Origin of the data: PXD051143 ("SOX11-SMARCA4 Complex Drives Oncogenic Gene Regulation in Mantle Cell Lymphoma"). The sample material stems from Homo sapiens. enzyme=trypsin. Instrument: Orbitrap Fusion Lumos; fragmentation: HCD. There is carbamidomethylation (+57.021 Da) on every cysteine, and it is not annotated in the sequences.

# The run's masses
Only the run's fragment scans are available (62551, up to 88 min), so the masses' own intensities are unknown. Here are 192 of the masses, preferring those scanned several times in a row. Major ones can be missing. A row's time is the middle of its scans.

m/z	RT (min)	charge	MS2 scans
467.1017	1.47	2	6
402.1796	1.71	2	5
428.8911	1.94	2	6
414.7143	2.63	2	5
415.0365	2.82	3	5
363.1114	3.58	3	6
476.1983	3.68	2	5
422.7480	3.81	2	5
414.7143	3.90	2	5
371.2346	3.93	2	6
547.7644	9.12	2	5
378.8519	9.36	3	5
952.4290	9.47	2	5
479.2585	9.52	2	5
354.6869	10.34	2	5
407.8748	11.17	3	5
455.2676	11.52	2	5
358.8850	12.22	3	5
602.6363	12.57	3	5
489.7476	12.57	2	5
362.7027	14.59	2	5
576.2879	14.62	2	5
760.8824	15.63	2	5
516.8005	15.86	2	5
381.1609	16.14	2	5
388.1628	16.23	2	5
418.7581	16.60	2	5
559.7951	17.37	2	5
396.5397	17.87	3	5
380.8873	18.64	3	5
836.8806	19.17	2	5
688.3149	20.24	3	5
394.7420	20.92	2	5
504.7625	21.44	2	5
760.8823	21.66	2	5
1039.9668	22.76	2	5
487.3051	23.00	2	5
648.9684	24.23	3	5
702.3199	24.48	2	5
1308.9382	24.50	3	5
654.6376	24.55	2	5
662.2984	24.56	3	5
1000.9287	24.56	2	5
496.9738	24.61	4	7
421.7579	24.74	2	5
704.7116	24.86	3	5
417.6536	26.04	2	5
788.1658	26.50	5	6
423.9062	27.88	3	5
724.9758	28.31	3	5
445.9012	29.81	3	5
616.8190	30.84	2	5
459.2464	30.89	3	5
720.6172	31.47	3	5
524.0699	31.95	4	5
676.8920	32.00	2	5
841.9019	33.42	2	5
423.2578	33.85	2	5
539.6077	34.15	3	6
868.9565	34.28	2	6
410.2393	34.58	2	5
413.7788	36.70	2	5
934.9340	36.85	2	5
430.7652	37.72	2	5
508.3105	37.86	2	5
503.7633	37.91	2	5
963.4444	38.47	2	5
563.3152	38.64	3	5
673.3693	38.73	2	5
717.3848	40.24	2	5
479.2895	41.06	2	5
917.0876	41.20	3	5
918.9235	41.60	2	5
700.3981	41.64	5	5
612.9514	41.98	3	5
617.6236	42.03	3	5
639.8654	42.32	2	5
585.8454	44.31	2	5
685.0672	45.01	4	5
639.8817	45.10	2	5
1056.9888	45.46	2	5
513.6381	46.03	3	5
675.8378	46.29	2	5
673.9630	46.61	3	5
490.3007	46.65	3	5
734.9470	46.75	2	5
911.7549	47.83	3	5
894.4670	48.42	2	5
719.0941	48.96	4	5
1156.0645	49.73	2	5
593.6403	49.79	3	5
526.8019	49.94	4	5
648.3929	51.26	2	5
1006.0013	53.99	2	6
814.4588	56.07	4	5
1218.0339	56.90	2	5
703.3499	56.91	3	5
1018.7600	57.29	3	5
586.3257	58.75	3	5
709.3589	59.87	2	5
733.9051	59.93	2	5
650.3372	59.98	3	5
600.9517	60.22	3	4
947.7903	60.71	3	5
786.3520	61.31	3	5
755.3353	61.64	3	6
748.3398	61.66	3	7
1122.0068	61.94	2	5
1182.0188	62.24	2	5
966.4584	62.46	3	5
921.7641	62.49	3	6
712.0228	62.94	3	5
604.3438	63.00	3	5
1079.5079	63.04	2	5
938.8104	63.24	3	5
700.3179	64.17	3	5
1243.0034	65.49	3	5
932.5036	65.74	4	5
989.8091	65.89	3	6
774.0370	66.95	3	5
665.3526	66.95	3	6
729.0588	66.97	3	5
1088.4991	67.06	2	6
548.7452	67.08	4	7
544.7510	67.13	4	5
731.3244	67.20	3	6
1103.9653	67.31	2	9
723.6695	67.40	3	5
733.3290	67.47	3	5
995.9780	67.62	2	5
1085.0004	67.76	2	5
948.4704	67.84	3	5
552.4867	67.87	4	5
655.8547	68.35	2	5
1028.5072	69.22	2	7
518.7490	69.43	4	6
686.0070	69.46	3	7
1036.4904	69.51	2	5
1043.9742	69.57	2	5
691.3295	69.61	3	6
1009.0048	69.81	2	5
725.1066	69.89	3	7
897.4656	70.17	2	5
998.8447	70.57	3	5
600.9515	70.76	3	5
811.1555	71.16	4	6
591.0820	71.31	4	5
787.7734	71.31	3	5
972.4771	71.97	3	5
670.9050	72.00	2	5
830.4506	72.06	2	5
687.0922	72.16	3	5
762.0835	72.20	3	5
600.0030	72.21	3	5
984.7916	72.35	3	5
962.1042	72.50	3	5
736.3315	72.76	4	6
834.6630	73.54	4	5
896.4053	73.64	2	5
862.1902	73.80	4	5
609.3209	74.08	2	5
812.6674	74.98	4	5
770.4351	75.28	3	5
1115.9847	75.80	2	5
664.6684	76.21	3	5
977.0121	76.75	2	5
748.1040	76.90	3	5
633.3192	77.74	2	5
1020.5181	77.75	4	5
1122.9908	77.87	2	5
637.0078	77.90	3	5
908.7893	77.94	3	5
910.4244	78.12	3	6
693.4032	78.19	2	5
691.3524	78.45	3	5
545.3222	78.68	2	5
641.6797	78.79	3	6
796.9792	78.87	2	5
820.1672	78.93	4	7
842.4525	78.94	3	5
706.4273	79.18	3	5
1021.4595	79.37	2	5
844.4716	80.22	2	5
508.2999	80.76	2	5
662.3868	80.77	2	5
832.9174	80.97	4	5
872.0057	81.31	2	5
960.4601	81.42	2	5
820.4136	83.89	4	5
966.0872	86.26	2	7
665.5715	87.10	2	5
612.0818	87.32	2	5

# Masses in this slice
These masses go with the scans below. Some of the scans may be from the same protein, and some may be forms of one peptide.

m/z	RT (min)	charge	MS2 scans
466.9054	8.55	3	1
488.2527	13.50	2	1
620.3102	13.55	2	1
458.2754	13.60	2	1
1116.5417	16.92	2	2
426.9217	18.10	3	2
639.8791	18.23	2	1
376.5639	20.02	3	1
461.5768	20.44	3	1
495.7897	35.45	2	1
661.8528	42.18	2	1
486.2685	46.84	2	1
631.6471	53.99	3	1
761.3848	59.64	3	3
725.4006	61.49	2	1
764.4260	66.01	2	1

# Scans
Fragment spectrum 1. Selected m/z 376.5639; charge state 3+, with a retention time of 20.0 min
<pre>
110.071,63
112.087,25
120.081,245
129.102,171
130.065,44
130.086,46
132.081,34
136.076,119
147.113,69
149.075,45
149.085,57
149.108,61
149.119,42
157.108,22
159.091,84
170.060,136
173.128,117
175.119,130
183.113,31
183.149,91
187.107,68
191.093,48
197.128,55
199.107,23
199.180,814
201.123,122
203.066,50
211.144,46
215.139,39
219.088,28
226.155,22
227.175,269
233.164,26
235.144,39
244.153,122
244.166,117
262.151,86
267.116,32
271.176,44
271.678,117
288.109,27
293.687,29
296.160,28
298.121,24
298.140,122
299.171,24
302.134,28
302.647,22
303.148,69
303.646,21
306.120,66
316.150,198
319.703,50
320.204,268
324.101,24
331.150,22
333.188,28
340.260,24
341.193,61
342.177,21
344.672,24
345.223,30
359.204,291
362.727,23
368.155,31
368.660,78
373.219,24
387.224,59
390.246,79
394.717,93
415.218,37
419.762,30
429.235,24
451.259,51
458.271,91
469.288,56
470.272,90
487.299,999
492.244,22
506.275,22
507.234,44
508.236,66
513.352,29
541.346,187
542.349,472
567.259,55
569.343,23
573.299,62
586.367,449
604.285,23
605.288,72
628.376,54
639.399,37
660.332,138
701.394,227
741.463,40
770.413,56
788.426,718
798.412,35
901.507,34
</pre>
Candidate: IIISDVPSRK (high, 99%)
Protein: HMG box transcription factor BBX (BBX, Q8WY36)
Peak annotations: 112.087 R-NH3 immonium | 129.102 y1-H2O | 130.086 y1-NH3 | 147.113 y1 | 173.128 int. IS-CO | 183.113 int. IS-H2O | 197.128 int. VP | 199.180 a2 | 201.123 int. IS | 203.066 int. SD | 227.175 b2 | 244.153 y4 2+ | 293.687 y5 2+ | 298.140 int. ISD-H2O | 302.134 int. SDV | 316.150 int. ISD | 340.260 b3 | 341.193 int. PSR | 373.219 y3-NH3 | 390.246 y3 | 394.717 y7 2+ | 415.218 int. ISDV | 429.235 int. IISD | 451.259 y8 2+ | 469.288 y4-H2O | 470.272 y4-NH3 | 487.299 y4 | 569.343 y5-NH3 | 586.367 y5 | 701.394 y6 | 770.413 y7-H2O | 788.426 y7 | 901.507 y8

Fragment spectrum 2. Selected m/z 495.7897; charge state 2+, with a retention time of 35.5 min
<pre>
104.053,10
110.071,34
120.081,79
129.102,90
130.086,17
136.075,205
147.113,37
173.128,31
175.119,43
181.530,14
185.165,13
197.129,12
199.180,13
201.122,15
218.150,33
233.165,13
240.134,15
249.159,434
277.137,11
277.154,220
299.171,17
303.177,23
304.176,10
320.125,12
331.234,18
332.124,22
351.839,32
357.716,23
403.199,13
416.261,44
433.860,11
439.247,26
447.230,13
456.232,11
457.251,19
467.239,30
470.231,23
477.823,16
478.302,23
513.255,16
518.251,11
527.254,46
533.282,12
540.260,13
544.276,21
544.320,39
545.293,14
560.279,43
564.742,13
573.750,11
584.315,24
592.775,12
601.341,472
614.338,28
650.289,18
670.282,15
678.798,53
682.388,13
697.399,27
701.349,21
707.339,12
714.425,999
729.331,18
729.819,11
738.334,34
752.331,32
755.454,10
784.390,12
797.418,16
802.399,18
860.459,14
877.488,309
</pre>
Candidate: IYLGQLQR (high, 99%)
Protein: Sin3 histone deacetylase corepressor complex component SDS3 (SUDS3, Q9H7L9)
Peak annotations: 136.075 Y immonium | 175.119 y1 | 249.159 a2 | 277.154 b2 | 299.171 int. LGQ | 303.177 y2 | 357.716 y6 2+ | 416.261 y3 | 439.247 y7 2+ | 544.320 y4 | 584.315 y5-NH3 | 601.341 y5 | 697.399 y6-NH3 | 714.425 y6 | 860.459 y7-NH3 | 877.488 y7

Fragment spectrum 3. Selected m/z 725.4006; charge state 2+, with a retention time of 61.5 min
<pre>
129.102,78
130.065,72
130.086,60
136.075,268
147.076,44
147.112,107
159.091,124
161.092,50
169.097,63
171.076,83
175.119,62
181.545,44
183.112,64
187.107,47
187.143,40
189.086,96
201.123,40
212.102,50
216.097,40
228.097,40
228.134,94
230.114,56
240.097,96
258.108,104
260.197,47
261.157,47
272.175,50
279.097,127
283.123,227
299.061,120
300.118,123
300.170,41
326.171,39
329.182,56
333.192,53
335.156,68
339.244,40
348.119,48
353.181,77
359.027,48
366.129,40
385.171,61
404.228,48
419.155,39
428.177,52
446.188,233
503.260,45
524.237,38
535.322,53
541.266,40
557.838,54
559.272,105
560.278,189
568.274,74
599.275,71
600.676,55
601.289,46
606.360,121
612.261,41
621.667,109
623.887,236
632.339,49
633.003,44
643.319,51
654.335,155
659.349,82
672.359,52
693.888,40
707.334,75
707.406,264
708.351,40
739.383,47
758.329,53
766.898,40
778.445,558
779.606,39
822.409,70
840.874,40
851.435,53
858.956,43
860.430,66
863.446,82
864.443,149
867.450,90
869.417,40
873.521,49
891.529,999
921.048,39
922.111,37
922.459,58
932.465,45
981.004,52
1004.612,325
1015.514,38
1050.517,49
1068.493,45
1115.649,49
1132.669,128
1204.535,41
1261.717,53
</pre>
Candidate: STEQILATAQFLK (high, 99%)
Protein: Zinc finger and BTB domain-containing protein 24 (ZBTB24, O43167)
Peak annotations: 129.102 y1-H2O | 130.086 y1-NH3 | 147.112 y1 | 161.092 a2 | 171.076 b2-H2O | 189.086 b2 | 230.114 int. EQ-CO | 240.097 int. EQ-H2O | 258.108 int. EQ | 260.197 y2 | 261.157 int. FL | 300.118 b3-H2O | 428.177 b4-H2O | 446.188 b4 | 535.322 y4 | 541.266 b5-H2O | 557.838 y10-H2O 2+ | 559.272 b5 | 606.360 y5 | 672.359 b6 | 707.406 y6 | 778.445 y7 | 873.521 y8-H2O | 891.529 y8 | 1004.612 y9 | 1115.649 y10-NH3 | 1132.669 y10 | 1261.717 y11

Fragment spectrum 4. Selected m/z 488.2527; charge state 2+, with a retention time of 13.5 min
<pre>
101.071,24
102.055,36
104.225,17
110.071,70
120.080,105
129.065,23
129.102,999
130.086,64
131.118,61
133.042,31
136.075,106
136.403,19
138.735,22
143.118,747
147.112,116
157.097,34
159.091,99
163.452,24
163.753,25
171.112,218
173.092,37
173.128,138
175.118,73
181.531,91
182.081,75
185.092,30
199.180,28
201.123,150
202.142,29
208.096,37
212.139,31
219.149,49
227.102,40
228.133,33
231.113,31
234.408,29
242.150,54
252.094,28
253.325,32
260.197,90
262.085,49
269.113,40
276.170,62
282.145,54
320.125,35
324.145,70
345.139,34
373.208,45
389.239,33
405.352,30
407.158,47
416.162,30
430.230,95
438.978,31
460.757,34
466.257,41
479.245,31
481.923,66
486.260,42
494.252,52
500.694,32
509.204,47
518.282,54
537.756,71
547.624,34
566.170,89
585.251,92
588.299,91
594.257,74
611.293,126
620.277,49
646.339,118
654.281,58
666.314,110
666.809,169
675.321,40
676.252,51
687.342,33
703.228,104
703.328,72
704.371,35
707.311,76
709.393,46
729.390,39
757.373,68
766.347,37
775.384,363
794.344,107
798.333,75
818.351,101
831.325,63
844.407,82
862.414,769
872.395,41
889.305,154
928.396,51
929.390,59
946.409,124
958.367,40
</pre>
Candidate: LSEQEELK (high, 99%)
Protein: Structural maintenance of chromosomes flexible hinge domain-containing protein 1 (SMCHD1, A6NHR9)
Peak annotations: 101.071 Q immonium | 102.055 E immonium | 129.102 y1-H2O | 130.086 y1-NH3 | 147.112 y1 | 173.128 a2 | 201.123 b2 | 260.197 y2 | 345.139 int. SEQ | 389.239 y3 | 479.245 prec-H2O 2+ | 518.282 y4 | 646.339 y5 | 757.373 y6-H2O | 775.384 y6 | 844.407 y7-H2O | 862.414 y7

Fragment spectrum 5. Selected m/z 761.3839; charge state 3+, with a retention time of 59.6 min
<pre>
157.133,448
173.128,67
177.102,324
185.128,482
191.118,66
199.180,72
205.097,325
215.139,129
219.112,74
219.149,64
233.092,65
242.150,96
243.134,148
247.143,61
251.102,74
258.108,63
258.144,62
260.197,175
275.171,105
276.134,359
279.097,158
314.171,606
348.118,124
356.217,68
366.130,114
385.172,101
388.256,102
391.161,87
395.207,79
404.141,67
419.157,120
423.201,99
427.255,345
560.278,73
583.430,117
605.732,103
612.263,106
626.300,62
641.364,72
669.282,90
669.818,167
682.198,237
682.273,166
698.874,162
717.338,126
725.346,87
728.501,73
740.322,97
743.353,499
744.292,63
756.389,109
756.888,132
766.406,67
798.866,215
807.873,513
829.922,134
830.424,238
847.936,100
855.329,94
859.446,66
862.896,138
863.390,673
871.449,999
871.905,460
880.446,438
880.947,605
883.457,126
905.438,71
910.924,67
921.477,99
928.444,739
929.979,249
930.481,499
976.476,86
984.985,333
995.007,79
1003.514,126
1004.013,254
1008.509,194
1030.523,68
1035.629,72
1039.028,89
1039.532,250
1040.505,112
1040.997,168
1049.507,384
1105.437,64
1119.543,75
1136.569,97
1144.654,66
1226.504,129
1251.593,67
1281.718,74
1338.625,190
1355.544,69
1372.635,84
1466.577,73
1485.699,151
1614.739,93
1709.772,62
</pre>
Candidate: AIELLQEFSDQHPENAAEIK (high, 99%)
Protein: Signal recognition particle subunit SRP72 (SRP72, O76094)
Peak annotations: 157.133 a2 | 185.128 b2 | 215.139 int. IE-CO | 242.150 int. LQ | 243.134 int. IE | 258.108 int. QE | 260.197 y2 | 314.171 b3 | 356.217 int. IEL | 427.255 b4 | 560.278 y10-NH3 2+ | 612.263 int. PENAAE | 626.300 y11 2+ | 669.818 y12 2+ | 743.353 y13 2+ | 756.389 y7-H2O | 798.866 y14-H2O 2+ | 807.873 y14 2+ | 862.896 y15-H2O 2+ | 863.390 y15-NH3 2+ | 871.449 y8 | 871.905 y15 2+ | 928.444 y16 2+ | 976.476 y17-NH3 2+ | 984.985 y17 2+ | 1008.509 y9 | 1040.505 y18-H2O 2+ | 1040.997 y18-NH3 2+ | 1049.507 y18 2+ | 1119.543 y10-NH3 | 1136.569 y10 | 1251.593 y11 | 1338.625 y12 | 1485.699 y13 | 1614.739 y14
Likely also present: GFAFVTFDDHDSVDKIVIQK (3+), giving 205.097 b2 | 275.171 y2 | 276.134 b3 | 388.256 y3 | 423.201 b4 | 728.501 y6 | 1144.654 y10 | 1281.718 y11

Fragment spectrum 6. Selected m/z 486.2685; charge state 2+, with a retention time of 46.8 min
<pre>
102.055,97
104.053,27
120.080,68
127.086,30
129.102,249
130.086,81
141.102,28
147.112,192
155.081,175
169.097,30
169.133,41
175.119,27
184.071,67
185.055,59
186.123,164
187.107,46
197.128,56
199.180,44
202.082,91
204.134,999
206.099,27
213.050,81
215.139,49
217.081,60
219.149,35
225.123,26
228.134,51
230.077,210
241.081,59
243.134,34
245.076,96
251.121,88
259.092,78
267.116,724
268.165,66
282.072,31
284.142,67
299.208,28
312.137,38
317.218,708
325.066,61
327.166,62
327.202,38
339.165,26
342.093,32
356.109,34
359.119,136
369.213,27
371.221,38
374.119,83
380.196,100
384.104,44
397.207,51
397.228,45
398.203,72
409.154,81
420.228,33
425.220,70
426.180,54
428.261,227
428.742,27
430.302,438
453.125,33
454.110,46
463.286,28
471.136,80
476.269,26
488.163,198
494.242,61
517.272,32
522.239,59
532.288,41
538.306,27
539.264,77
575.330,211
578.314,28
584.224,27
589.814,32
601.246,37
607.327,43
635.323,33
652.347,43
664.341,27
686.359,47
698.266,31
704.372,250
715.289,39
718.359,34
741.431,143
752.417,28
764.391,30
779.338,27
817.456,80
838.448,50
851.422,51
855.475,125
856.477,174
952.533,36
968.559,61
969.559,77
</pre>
Candidate: [+26.0157]-QIEKNWK (very low, 30%)
Protein: HEAT repeat-containing protein 1 (HEATR1, Q9H583), if the peptide is right
Peak annotations: 102.055 E immonium | 127.086 a1 | 129.102 y1-H2O | 130.086 y1-NH3 | 147.112 y1 | 155.081 b1 | 268.165 b2 | 369.213 a3 | 397.207 b3 | 575.330 y4 | 686.359 y5-H2O | 704.372 y5 | 817.456 y6

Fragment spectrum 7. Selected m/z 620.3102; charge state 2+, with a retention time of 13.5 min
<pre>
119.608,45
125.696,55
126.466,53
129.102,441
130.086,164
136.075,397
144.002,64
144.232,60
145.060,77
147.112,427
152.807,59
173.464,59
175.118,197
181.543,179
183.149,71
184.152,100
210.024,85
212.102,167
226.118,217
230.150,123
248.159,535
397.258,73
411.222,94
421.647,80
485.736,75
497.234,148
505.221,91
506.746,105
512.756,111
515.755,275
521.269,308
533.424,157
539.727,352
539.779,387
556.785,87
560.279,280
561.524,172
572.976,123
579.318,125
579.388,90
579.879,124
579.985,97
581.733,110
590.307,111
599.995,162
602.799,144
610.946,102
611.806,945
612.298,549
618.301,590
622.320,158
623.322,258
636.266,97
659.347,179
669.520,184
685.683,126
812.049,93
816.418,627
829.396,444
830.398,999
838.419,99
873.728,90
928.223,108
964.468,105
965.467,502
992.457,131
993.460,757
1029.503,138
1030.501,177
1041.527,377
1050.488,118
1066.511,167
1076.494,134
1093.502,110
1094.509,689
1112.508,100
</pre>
Candidate: RSCTLPNYTK (high, 99%)
Protein: Structural maintenance of chromosomes flexible hinge domain-containing protein 1 (SMCHD1, A6NHR9)
Peak annotations: 129.102 y1-H2O | 130.086 y1-NH3 | 136.075 Y immonium | 147.112 y1 | 230.150 y2-H2O | 248.159 y2 | 411.222 y3 | 505.221 b4 | 590.307 a5 | 618.301 b5 | 622.320 y5 | 829.396 b7 | 964.468 a8 | 992.457 b8 | 1093.502 b9

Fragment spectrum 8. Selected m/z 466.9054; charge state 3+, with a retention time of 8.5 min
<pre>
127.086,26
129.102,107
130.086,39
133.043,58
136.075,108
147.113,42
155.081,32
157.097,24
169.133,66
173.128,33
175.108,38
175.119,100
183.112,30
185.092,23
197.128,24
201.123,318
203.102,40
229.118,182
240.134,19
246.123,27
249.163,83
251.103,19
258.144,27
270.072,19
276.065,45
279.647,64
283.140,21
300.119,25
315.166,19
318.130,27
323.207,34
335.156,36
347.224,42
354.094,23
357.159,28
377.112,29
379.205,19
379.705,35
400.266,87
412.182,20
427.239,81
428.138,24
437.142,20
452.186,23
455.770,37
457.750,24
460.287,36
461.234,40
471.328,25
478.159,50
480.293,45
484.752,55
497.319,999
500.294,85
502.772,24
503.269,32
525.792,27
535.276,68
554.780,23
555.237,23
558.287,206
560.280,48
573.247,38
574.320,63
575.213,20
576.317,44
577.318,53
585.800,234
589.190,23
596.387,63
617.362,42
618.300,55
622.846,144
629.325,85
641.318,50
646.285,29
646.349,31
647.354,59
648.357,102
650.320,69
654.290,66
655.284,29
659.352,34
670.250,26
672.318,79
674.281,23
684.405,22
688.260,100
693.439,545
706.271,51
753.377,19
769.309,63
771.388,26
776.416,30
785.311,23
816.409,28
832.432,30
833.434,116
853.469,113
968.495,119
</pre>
Candidate: VETTDCPVPPKR (high, 99%)
Protein: Structural maintenance of chromosomes flexible hinge domain-containing protein 1 (SMCHD1, A6NHR9)
Peak annotations: 133.043 C(cam) immonium | 169.133 int. PV-CO | 175.108 int. TT-CO | 175.119 y1 | 185.092 int. TT-H2O | 197.128 int. PV | 201.123 a2 | 203.102 int. TT | 229.118 b2 | 249.163 y4 2+ | 276.065 int. DC | 300.119 int. TTD-H2O | 318.130 int. TTD | 323.207 int. PPK | 347.224 y6 2+ | 357.159 int. CPV | 377.112 int. TDC | 400.266 y3 | 427.239 y7 2+ | 461.234 prec-NH3 3+ | 478.159 int. TTDC | 480.293 y4-NH3 | 484.752 y8 2+ | 497.319 y4 | 535.276 y9 2+ | 585.800 y10 2+ | 596.387 y5 | 641.318 y11-H2O 2+ | 650.320 y11 2+ | 688.260 b6-H2O | 693.439 y6 | 706.271 b6 | 785.311 b7-H2O | 853.469 y7 | 968.495 y8

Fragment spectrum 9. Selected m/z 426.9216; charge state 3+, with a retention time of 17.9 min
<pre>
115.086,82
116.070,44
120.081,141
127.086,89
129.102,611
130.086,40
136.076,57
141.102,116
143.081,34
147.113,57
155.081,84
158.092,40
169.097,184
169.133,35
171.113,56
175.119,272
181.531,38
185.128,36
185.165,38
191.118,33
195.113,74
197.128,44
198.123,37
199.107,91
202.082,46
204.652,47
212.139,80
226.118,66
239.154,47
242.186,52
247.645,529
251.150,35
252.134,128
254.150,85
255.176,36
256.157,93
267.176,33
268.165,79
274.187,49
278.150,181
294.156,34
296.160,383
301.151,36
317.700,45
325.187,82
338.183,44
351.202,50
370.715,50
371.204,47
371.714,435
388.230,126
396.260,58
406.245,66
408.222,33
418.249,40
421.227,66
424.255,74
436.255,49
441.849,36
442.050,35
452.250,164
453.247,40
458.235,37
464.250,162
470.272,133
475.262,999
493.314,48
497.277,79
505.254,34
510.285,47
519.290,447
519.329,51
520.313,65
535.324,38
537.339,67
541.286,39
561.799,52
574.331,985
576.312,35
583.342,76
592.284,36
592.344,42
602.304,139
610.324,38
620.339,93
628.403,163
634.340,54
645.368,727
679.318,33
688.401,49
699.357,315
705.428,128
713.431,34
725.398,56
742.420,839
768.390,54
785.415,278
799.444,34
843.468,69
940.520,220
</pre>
Candidate: IKPPTPAVSNVR (high, 99%)
Protein: Structural maintenance of chromosomes flexible hinge domain-containing protein 1 (SMCHD1, A6NHR9)
Peak annotations: 141.102 int. PA-CO | 158.092 y1-NH3 | 169.097 int. PA | 171.113 int. AV | 175.119 y1 | 195.113 int. PP | 199.107 int. PT | 202.082 int. SN | 242.186 b2 | 268.165 int. PAV | 274.187 y2 | 278.150 int. PPT-H2O | 296.160 int. PPT | 301.151 int. VSN | 317.700 b6 2+ | 371.204 y3-NH3 | 371.714 y7 2+ | 388.230 y3 | 424.255 int. KPPT | 458.235 y4-NH3 | 464.250 int. PPTPA | 475.262 y4 | 510.285 y10-H2O 2+ | 519.290 y10 2+ | 519.329 b5-H2O | 520.313 b5-NH3 | 537.339 b5 | 574.331 y5 | 583.342 y11 2+ | 645.368 y6 | 688.401 b7-NH3 | 705.428 b7 | 725.398 y7-NH3 | 742.420 y7 | 843.468 y8 | 940.520 y9

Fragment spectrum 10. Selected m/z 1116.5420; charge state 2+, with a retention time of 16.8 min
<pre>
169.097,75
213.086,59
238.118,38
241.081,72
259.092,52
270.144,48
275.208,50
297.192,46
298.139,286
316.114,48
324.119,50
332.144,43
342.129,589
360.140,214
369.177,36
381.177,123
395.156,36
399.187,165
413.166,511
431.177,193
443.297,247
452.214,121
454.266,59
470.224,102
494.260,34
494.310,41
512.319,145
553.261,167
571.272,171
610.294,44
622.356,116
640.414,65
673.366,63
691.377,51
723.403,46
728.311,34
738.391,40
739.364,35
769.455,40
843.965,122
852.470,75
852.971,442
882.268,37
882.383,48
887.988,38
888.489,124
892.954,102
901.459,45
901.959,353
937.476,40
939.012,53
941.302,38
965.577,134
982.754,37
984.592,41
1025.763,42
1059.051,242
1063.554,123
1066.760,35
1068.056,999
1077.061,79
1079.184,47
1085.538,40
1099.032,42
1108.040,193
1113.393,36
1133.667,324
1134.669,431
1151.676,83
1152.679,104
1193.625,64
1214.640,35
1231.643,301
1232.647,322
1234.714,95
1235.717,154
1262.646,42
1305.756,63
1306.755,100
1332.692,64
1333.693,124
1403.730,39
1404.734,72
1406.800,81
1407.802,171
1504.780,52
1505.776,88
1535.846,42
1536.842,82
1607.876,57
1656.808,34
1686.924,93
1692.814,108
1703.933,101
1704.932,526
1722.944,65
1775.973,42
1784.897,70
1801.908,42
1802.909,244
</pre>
Candidate: unknown

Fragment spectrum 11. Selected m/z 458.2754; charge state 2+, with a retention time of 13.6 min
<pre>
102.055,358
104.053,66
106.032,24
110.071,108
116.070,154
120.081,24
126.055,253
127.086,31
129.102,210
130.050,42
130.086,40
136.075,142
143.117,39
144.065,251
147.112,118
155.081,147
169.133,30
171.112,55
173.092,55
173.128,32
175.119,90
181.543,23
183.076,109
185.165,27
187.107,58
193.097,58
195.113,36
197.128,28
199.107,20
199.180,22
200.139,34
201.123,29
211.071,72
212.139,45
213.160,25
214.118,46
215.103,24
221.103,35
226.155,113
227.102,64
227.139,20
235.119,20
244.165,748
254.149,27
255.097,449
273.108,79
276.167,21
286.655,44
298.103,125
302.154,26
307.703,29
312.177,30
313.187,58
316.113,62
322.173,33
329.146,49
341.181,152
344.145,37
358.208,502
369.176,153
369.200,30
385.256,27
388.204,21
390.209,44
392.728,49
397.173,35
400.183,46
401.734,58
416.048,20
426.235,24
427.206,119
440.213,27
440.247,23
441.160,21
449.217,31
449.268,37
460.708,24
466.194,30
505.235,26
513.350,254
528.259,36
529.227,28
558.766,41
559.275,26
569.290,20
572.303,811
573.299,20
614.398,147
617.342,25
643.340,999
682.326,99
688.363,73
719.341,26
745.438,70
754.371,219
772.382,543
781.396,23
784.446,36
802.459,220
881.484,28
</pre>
Candidate: LGMTPIRK (fairly high, 90%)
Protein: Structural maintenance of chromosomes flexible hinge domain-containing protein 1 (SMCHD1, A6NHR9)
Peak annotations: 104.053 M immonium | 129.102 y1-H2O | 130.086 y1-NH3 | 143.117 a2 | 147.112 y1 | 171.112 b2 | 302.154 b3 | 307.703 y5 2+ | 392.728 y7-H2O 2+ | 401.734 y7 2+ | 449.268 prec-H2O 2+ | 513.350 y4 | 614.398 y5 | 745.438 y6 | 784.446 y7-H2O | 802.459 y7

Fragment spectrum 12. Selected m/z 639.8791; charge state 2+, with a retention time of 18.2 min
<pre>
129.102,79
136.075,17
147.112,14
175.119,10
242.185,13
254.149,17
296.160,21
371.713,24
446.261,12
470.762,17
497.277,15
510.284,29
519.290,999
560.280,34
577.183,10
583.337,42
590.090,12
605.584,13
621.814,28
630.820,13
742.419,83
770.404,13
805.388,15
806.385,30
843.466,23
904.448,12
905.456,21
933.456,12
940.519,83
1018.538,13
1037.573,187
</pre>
The same neutral mass as scan 9, in a different charge state and at about the same time. Recurring here: scan 9's b2, y1, y7, y7 2+, y8, y9, y10 2+ and y11 2+.
Candidate: IKPPTPAVSNVR (high, 99%)
Protein: Structural maintenance of chromosomes flexible hinge domain-containing protein 1 (SMCHD1, A6NHR9)
Peak annotations: 175.119 y1 | 242.185 b2 | 296.160 int. PPT | 371.713 y7 2+ | 470.762 y9 2+ | 510.284 y10-H2O 2+ | 519.290 y10 2+ | 583.337 y11 2+ | 742.419 y7 | 843.466 y8 | 940.519 y9 | 1037.573 y10

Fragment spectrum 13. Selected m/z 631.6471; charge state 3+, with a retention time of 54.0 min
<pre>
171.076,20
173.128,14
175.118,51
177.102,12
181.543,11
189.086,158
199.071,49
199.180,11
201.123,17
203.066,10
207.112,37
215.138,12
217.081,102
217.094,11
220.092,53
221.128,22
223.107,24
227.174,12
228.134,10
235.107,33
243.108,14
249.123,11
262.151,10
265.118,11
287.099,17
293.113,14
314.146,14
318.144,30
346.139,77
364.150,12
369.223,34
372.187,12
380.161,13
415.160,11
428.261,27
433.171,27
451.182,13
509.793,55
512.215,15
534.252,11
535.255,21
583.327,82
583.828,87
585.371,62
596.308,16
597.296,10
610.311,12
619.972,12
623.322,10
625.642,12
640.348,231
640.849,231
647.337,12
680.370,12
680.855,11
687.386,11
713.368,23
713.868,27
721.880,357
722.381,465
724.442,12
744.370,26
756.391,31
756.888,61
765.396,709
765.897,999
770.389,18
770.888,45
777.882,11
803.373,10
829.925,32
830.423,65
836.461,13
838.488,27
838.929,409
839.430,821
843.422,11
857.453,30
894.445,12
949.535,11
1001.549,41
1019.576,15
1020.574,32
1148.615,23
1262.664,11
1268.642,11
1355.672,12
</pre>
Candidate: DTFSYNFYNRPILSR (high, 99%)
Protein: DNA dC->dU-editing enzyme APOBEC-3G (APOBEC3G, Q9HC16) (or a close relative)
Peak annotations: 173.128 int. LS-CO | 175.118 y1 | 189.086 a2 | 199.071 b2-H2O | 199.180 int. IL-CO | 201.123 int. LS | 207.112 int. FS-CO | 217.081 b2 | 221.128 int. TF-CO | 227.174 int. IL | 235.107 int. FS | 249.123 int. TF | 262.151 y2 | 346.139 b3-H2O | 364.150 b3 | 428.261 y7 2+ | 433.171 b4-H2O | 451.182 b4 | 509.793 y8 2+ | 512.215 int. FSYN | 583.327 y9 2+ | 583.828 y9 2+ isotope | 585.371 y5 | 625.642 prec-H2O 3+ | 640.348 y10 2+ | 640.849 y10 2+ isotope | 713.368 y11-NH3 2+ | 713.868 y11-NH3 2+ isotope | 721.880 y11 2+ | 722.381 y11 2+ isotope | 724.442 y6-NH3 | 756.391 y12-H2O 2+ | 756.888 y12-NH3 2+ | 765.396 y12 2+ | 765.897 y12 2+ isotope | 829.925 y13-H2O 2+ | 830.423 y13-NH3 2+ | 838.488 y7-NH3 | 838.929 y13 2+ | 839.430 y13 2+ isotope | 1001.549 y8-NH3 | 1148.615 y9-NH3 | 1262.664 y10-NH3

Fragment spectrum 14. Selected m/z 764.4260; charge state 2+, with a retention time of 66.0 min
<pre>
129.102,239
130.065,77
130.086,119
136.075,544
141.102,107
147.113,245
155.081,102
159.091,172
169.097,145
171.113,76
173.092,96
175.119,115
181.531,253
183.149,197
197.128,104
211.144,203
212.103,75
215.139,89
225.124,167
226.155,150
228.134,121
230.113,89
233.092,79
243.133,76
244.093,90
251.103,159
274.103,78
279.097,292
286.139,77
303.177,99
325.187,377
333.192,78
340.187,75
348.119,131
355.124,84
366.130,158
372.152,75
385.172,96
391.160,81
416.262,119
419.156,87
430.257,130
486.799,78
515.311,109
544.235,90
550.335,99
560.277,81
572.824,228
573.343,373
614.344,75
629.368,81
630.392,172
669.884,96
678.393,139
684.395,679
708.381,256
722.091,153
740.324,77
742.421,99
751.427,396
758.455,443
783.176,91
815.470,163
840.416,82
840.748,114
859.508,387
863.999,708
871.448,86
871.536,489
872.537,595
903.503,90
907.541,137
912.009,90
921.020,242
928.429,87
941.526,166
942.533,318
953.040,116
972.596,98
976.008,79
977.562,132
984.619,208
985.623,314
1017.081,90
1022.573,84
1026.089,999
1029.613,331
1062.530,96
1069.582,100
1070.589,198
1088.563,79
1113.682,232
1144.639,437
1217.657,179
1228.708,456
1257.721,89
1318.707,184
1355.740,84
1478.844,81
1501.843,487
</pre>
Candidate: ATQDQILQTLIQR (fairly high, 90%)
Protein: Putative Polycomb group protein ASXL2 (ASXL2, Q76L83)
Peak annotations: 155.081 b2-H2O | 173.092 b2 | 175.119 y1 | 303.177 y2 | 416.262 y3 | 544.235 b5 | 630.392 y5 | 678.393 y11 2+ | 758.455 y6 | 871.536 y7 | 984.619 y8

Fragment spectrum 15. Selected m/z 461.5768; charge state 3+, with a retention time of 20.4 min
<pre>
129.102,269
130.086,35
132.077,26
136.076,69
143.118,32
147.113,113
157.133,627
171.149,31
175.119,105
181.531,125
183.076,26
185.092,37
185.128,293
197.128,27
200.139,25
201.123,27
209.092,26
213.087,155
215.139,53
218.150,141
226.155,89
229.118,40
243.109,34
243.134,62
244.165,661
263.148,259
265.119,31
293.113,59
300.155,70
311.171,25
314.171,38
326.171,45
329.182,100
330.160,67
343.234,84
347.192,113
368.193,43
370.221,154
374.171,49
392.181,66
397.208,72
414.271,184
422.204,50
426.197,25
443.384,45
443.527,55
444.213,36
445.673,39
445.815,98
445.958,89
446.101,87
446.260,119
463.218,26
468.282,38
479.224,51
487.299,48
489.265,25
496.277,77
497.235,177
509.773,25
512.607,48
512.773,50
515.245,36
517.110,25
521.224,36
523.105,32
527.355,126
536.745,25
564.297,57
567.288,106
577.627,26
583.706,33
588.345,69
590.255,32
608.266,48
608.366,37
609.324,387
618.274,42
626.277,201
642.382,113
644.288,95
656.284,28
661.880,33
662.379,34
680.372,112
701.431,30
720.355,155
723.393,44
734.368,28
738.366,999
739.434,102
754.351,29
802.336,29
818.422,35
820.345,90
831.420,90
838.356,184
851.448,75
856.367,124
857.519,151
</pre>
Candidate: EAKGEEPDIAVPK (high, 99%)
Protein: Coiled-coil domain-containing protein 137 (CCDC137, Q6PK04)
Peak annotations: 129.102 y1-H2O | 130.086 y1-NH3 | 147.113 y1 | 183.076 b2-H2O | 185.092 b4-NH3 2+ | 226.155 y2-H2O | 244.165 y2 | 300.155 int. DIA | 311.171 b3-H2O | 326.171 int. PDI | 329.182 b3 | 343.234 y3 | 368.193 b4-H2O | 370.221 y7 2+ | 397.208 int. PDIA | 414.271 y4 | 496.277 int. PDIAV | 497.235 b5-H2O | 515.245 b5 | 527.355 y5 | 626.277 b6-H2O | 642.382 y6 | 644.288 b6 | 739.434 y7 | 838.356 b8-H2O | 851.448 y8-NH3 | 856.367 b8
Likely also present: ALEYVEAK (2+), giving 185.128 b2 | 218.150 y2 | 314.171 b3 | 347.192 y3 | 446.260 y4 | 609.324 y5 | 738.366 y6

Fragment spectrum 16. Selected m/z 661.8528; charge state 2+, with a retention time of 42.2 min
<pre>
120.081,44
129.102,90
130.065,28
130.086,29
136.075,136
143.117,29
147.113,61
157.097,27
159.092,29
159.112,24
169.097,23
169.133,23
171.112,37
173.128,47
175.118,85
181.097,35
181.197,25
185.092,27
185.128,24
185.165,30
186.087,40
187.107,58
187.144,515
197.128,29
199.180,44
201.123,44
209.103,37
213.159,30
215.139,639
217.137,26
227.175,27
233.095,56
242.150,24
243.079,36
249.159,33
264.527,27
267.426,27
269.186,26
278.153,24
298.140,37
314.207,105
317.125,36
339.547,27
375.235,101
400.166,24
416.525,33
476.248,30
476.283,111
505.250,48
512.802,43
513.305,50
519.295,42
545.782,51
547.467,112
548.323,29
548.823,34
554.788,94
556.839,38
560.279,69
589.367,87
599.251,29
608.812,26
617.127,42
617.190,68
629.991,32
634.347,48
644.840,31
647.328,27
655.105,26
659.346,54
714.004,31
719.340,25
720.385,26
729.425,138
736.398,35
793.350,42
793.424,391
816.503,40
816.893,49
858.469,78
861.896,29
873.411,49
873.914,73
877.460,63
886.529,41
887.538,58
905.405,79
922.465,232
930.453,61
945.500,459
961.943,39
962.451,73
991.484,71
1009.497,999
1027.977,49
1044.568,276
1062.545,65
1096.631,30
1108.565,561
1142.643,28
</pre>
Candidate: TLVSEGM[+15.9949]LTSLR (high, 99%)
Protein: HMG box transcription factor BBX (BBX, Q8WY36)
Peak annotations: 159.112 int. VS-CO | 169.097 int. VS-H2O | 173.128 int. SL-CO | 175.118 y1 | 185.165 int. LV-CO | 187.107 int. VS | 187.144 a2 | 197.128 b2-H2O | 201.123 int. SL | 213.159 int. LV | 215.139 b2 | 314.207 b3 | 375.235 y3 | 476.283 y4 | 505.250 y9 2+ | 545.782 y10-H2O 2+ | 554.788 y10 2+ | 589.367 y5 | 729.425 y7-CH4SO | 736.398 y6 | 793.424 y7 | 858.469 y8-CH4SO | 922.465 y8 | 930.453 b9-H2O | 945.500 y9-CH4SO | 991.484 y9-H2O | 1009.497 y9 | 1044.568 y10-CH4SO | 1108.565 y10

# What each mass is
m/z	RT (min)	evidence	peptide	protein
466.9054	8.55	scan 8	VETTDCPVPPKR	SMCHD1
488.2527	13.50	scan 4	LSEQEELK	SMCHD1
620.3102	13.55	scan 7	RSCTLPNYTK	SMCHD1
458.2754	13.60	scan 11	LGMTPIRK	SMCHD1
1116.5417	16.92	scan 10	unknown	-
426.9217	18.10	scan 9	IKPPTPAVSNVR	SMCHD1
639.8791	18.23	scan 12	IKPPTPAVSNVR	SMCHD1
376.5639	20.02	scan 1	IIISDVPSRK	BBX
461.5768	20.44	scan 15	EAKGEEPDIAVPK	CCDC137
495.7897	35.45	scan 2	IYLGQLQR	SUDS3
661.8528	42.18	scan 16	TLVSEGM[+15.9949]LTSLR	BBX
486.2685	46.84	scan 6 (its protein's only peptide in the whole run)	[+26.0157]-QIEKNWK (only a guess)	HEATR1, if the peptide is right (rests on one peptide)
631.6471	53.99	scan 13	DTFSYNFYNRPILSR	APOBEC3G (or a close relative)
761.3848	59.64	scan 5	AIELLQEFSDQHPENAAEIK	SRP72
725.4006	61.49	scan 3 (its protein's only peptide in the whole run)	STEQILATAQFLK	ZBTB24 (rests on one peptide)
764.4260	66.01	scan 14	ATQDQILQTLIQR	ASXL2

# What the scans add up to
- Scans 1 and 16: 2 peptides of HMG box transcription factor BBX (BBX, Q8WY36). These scans cover residues 417-426 and 622-633 of its 941 residues.
- Scans 4, 7, 8, 9, 11 and 12: 5 peptides of Structural maintenance of chromosomes flexible hinge domain-containing protein 1 (SMCHD1, A6NHR9). These scans cover residues 1495-1506, 1696-1703, 1708-1717, 1959-1966 and 1977-1988 of its 2005 residues.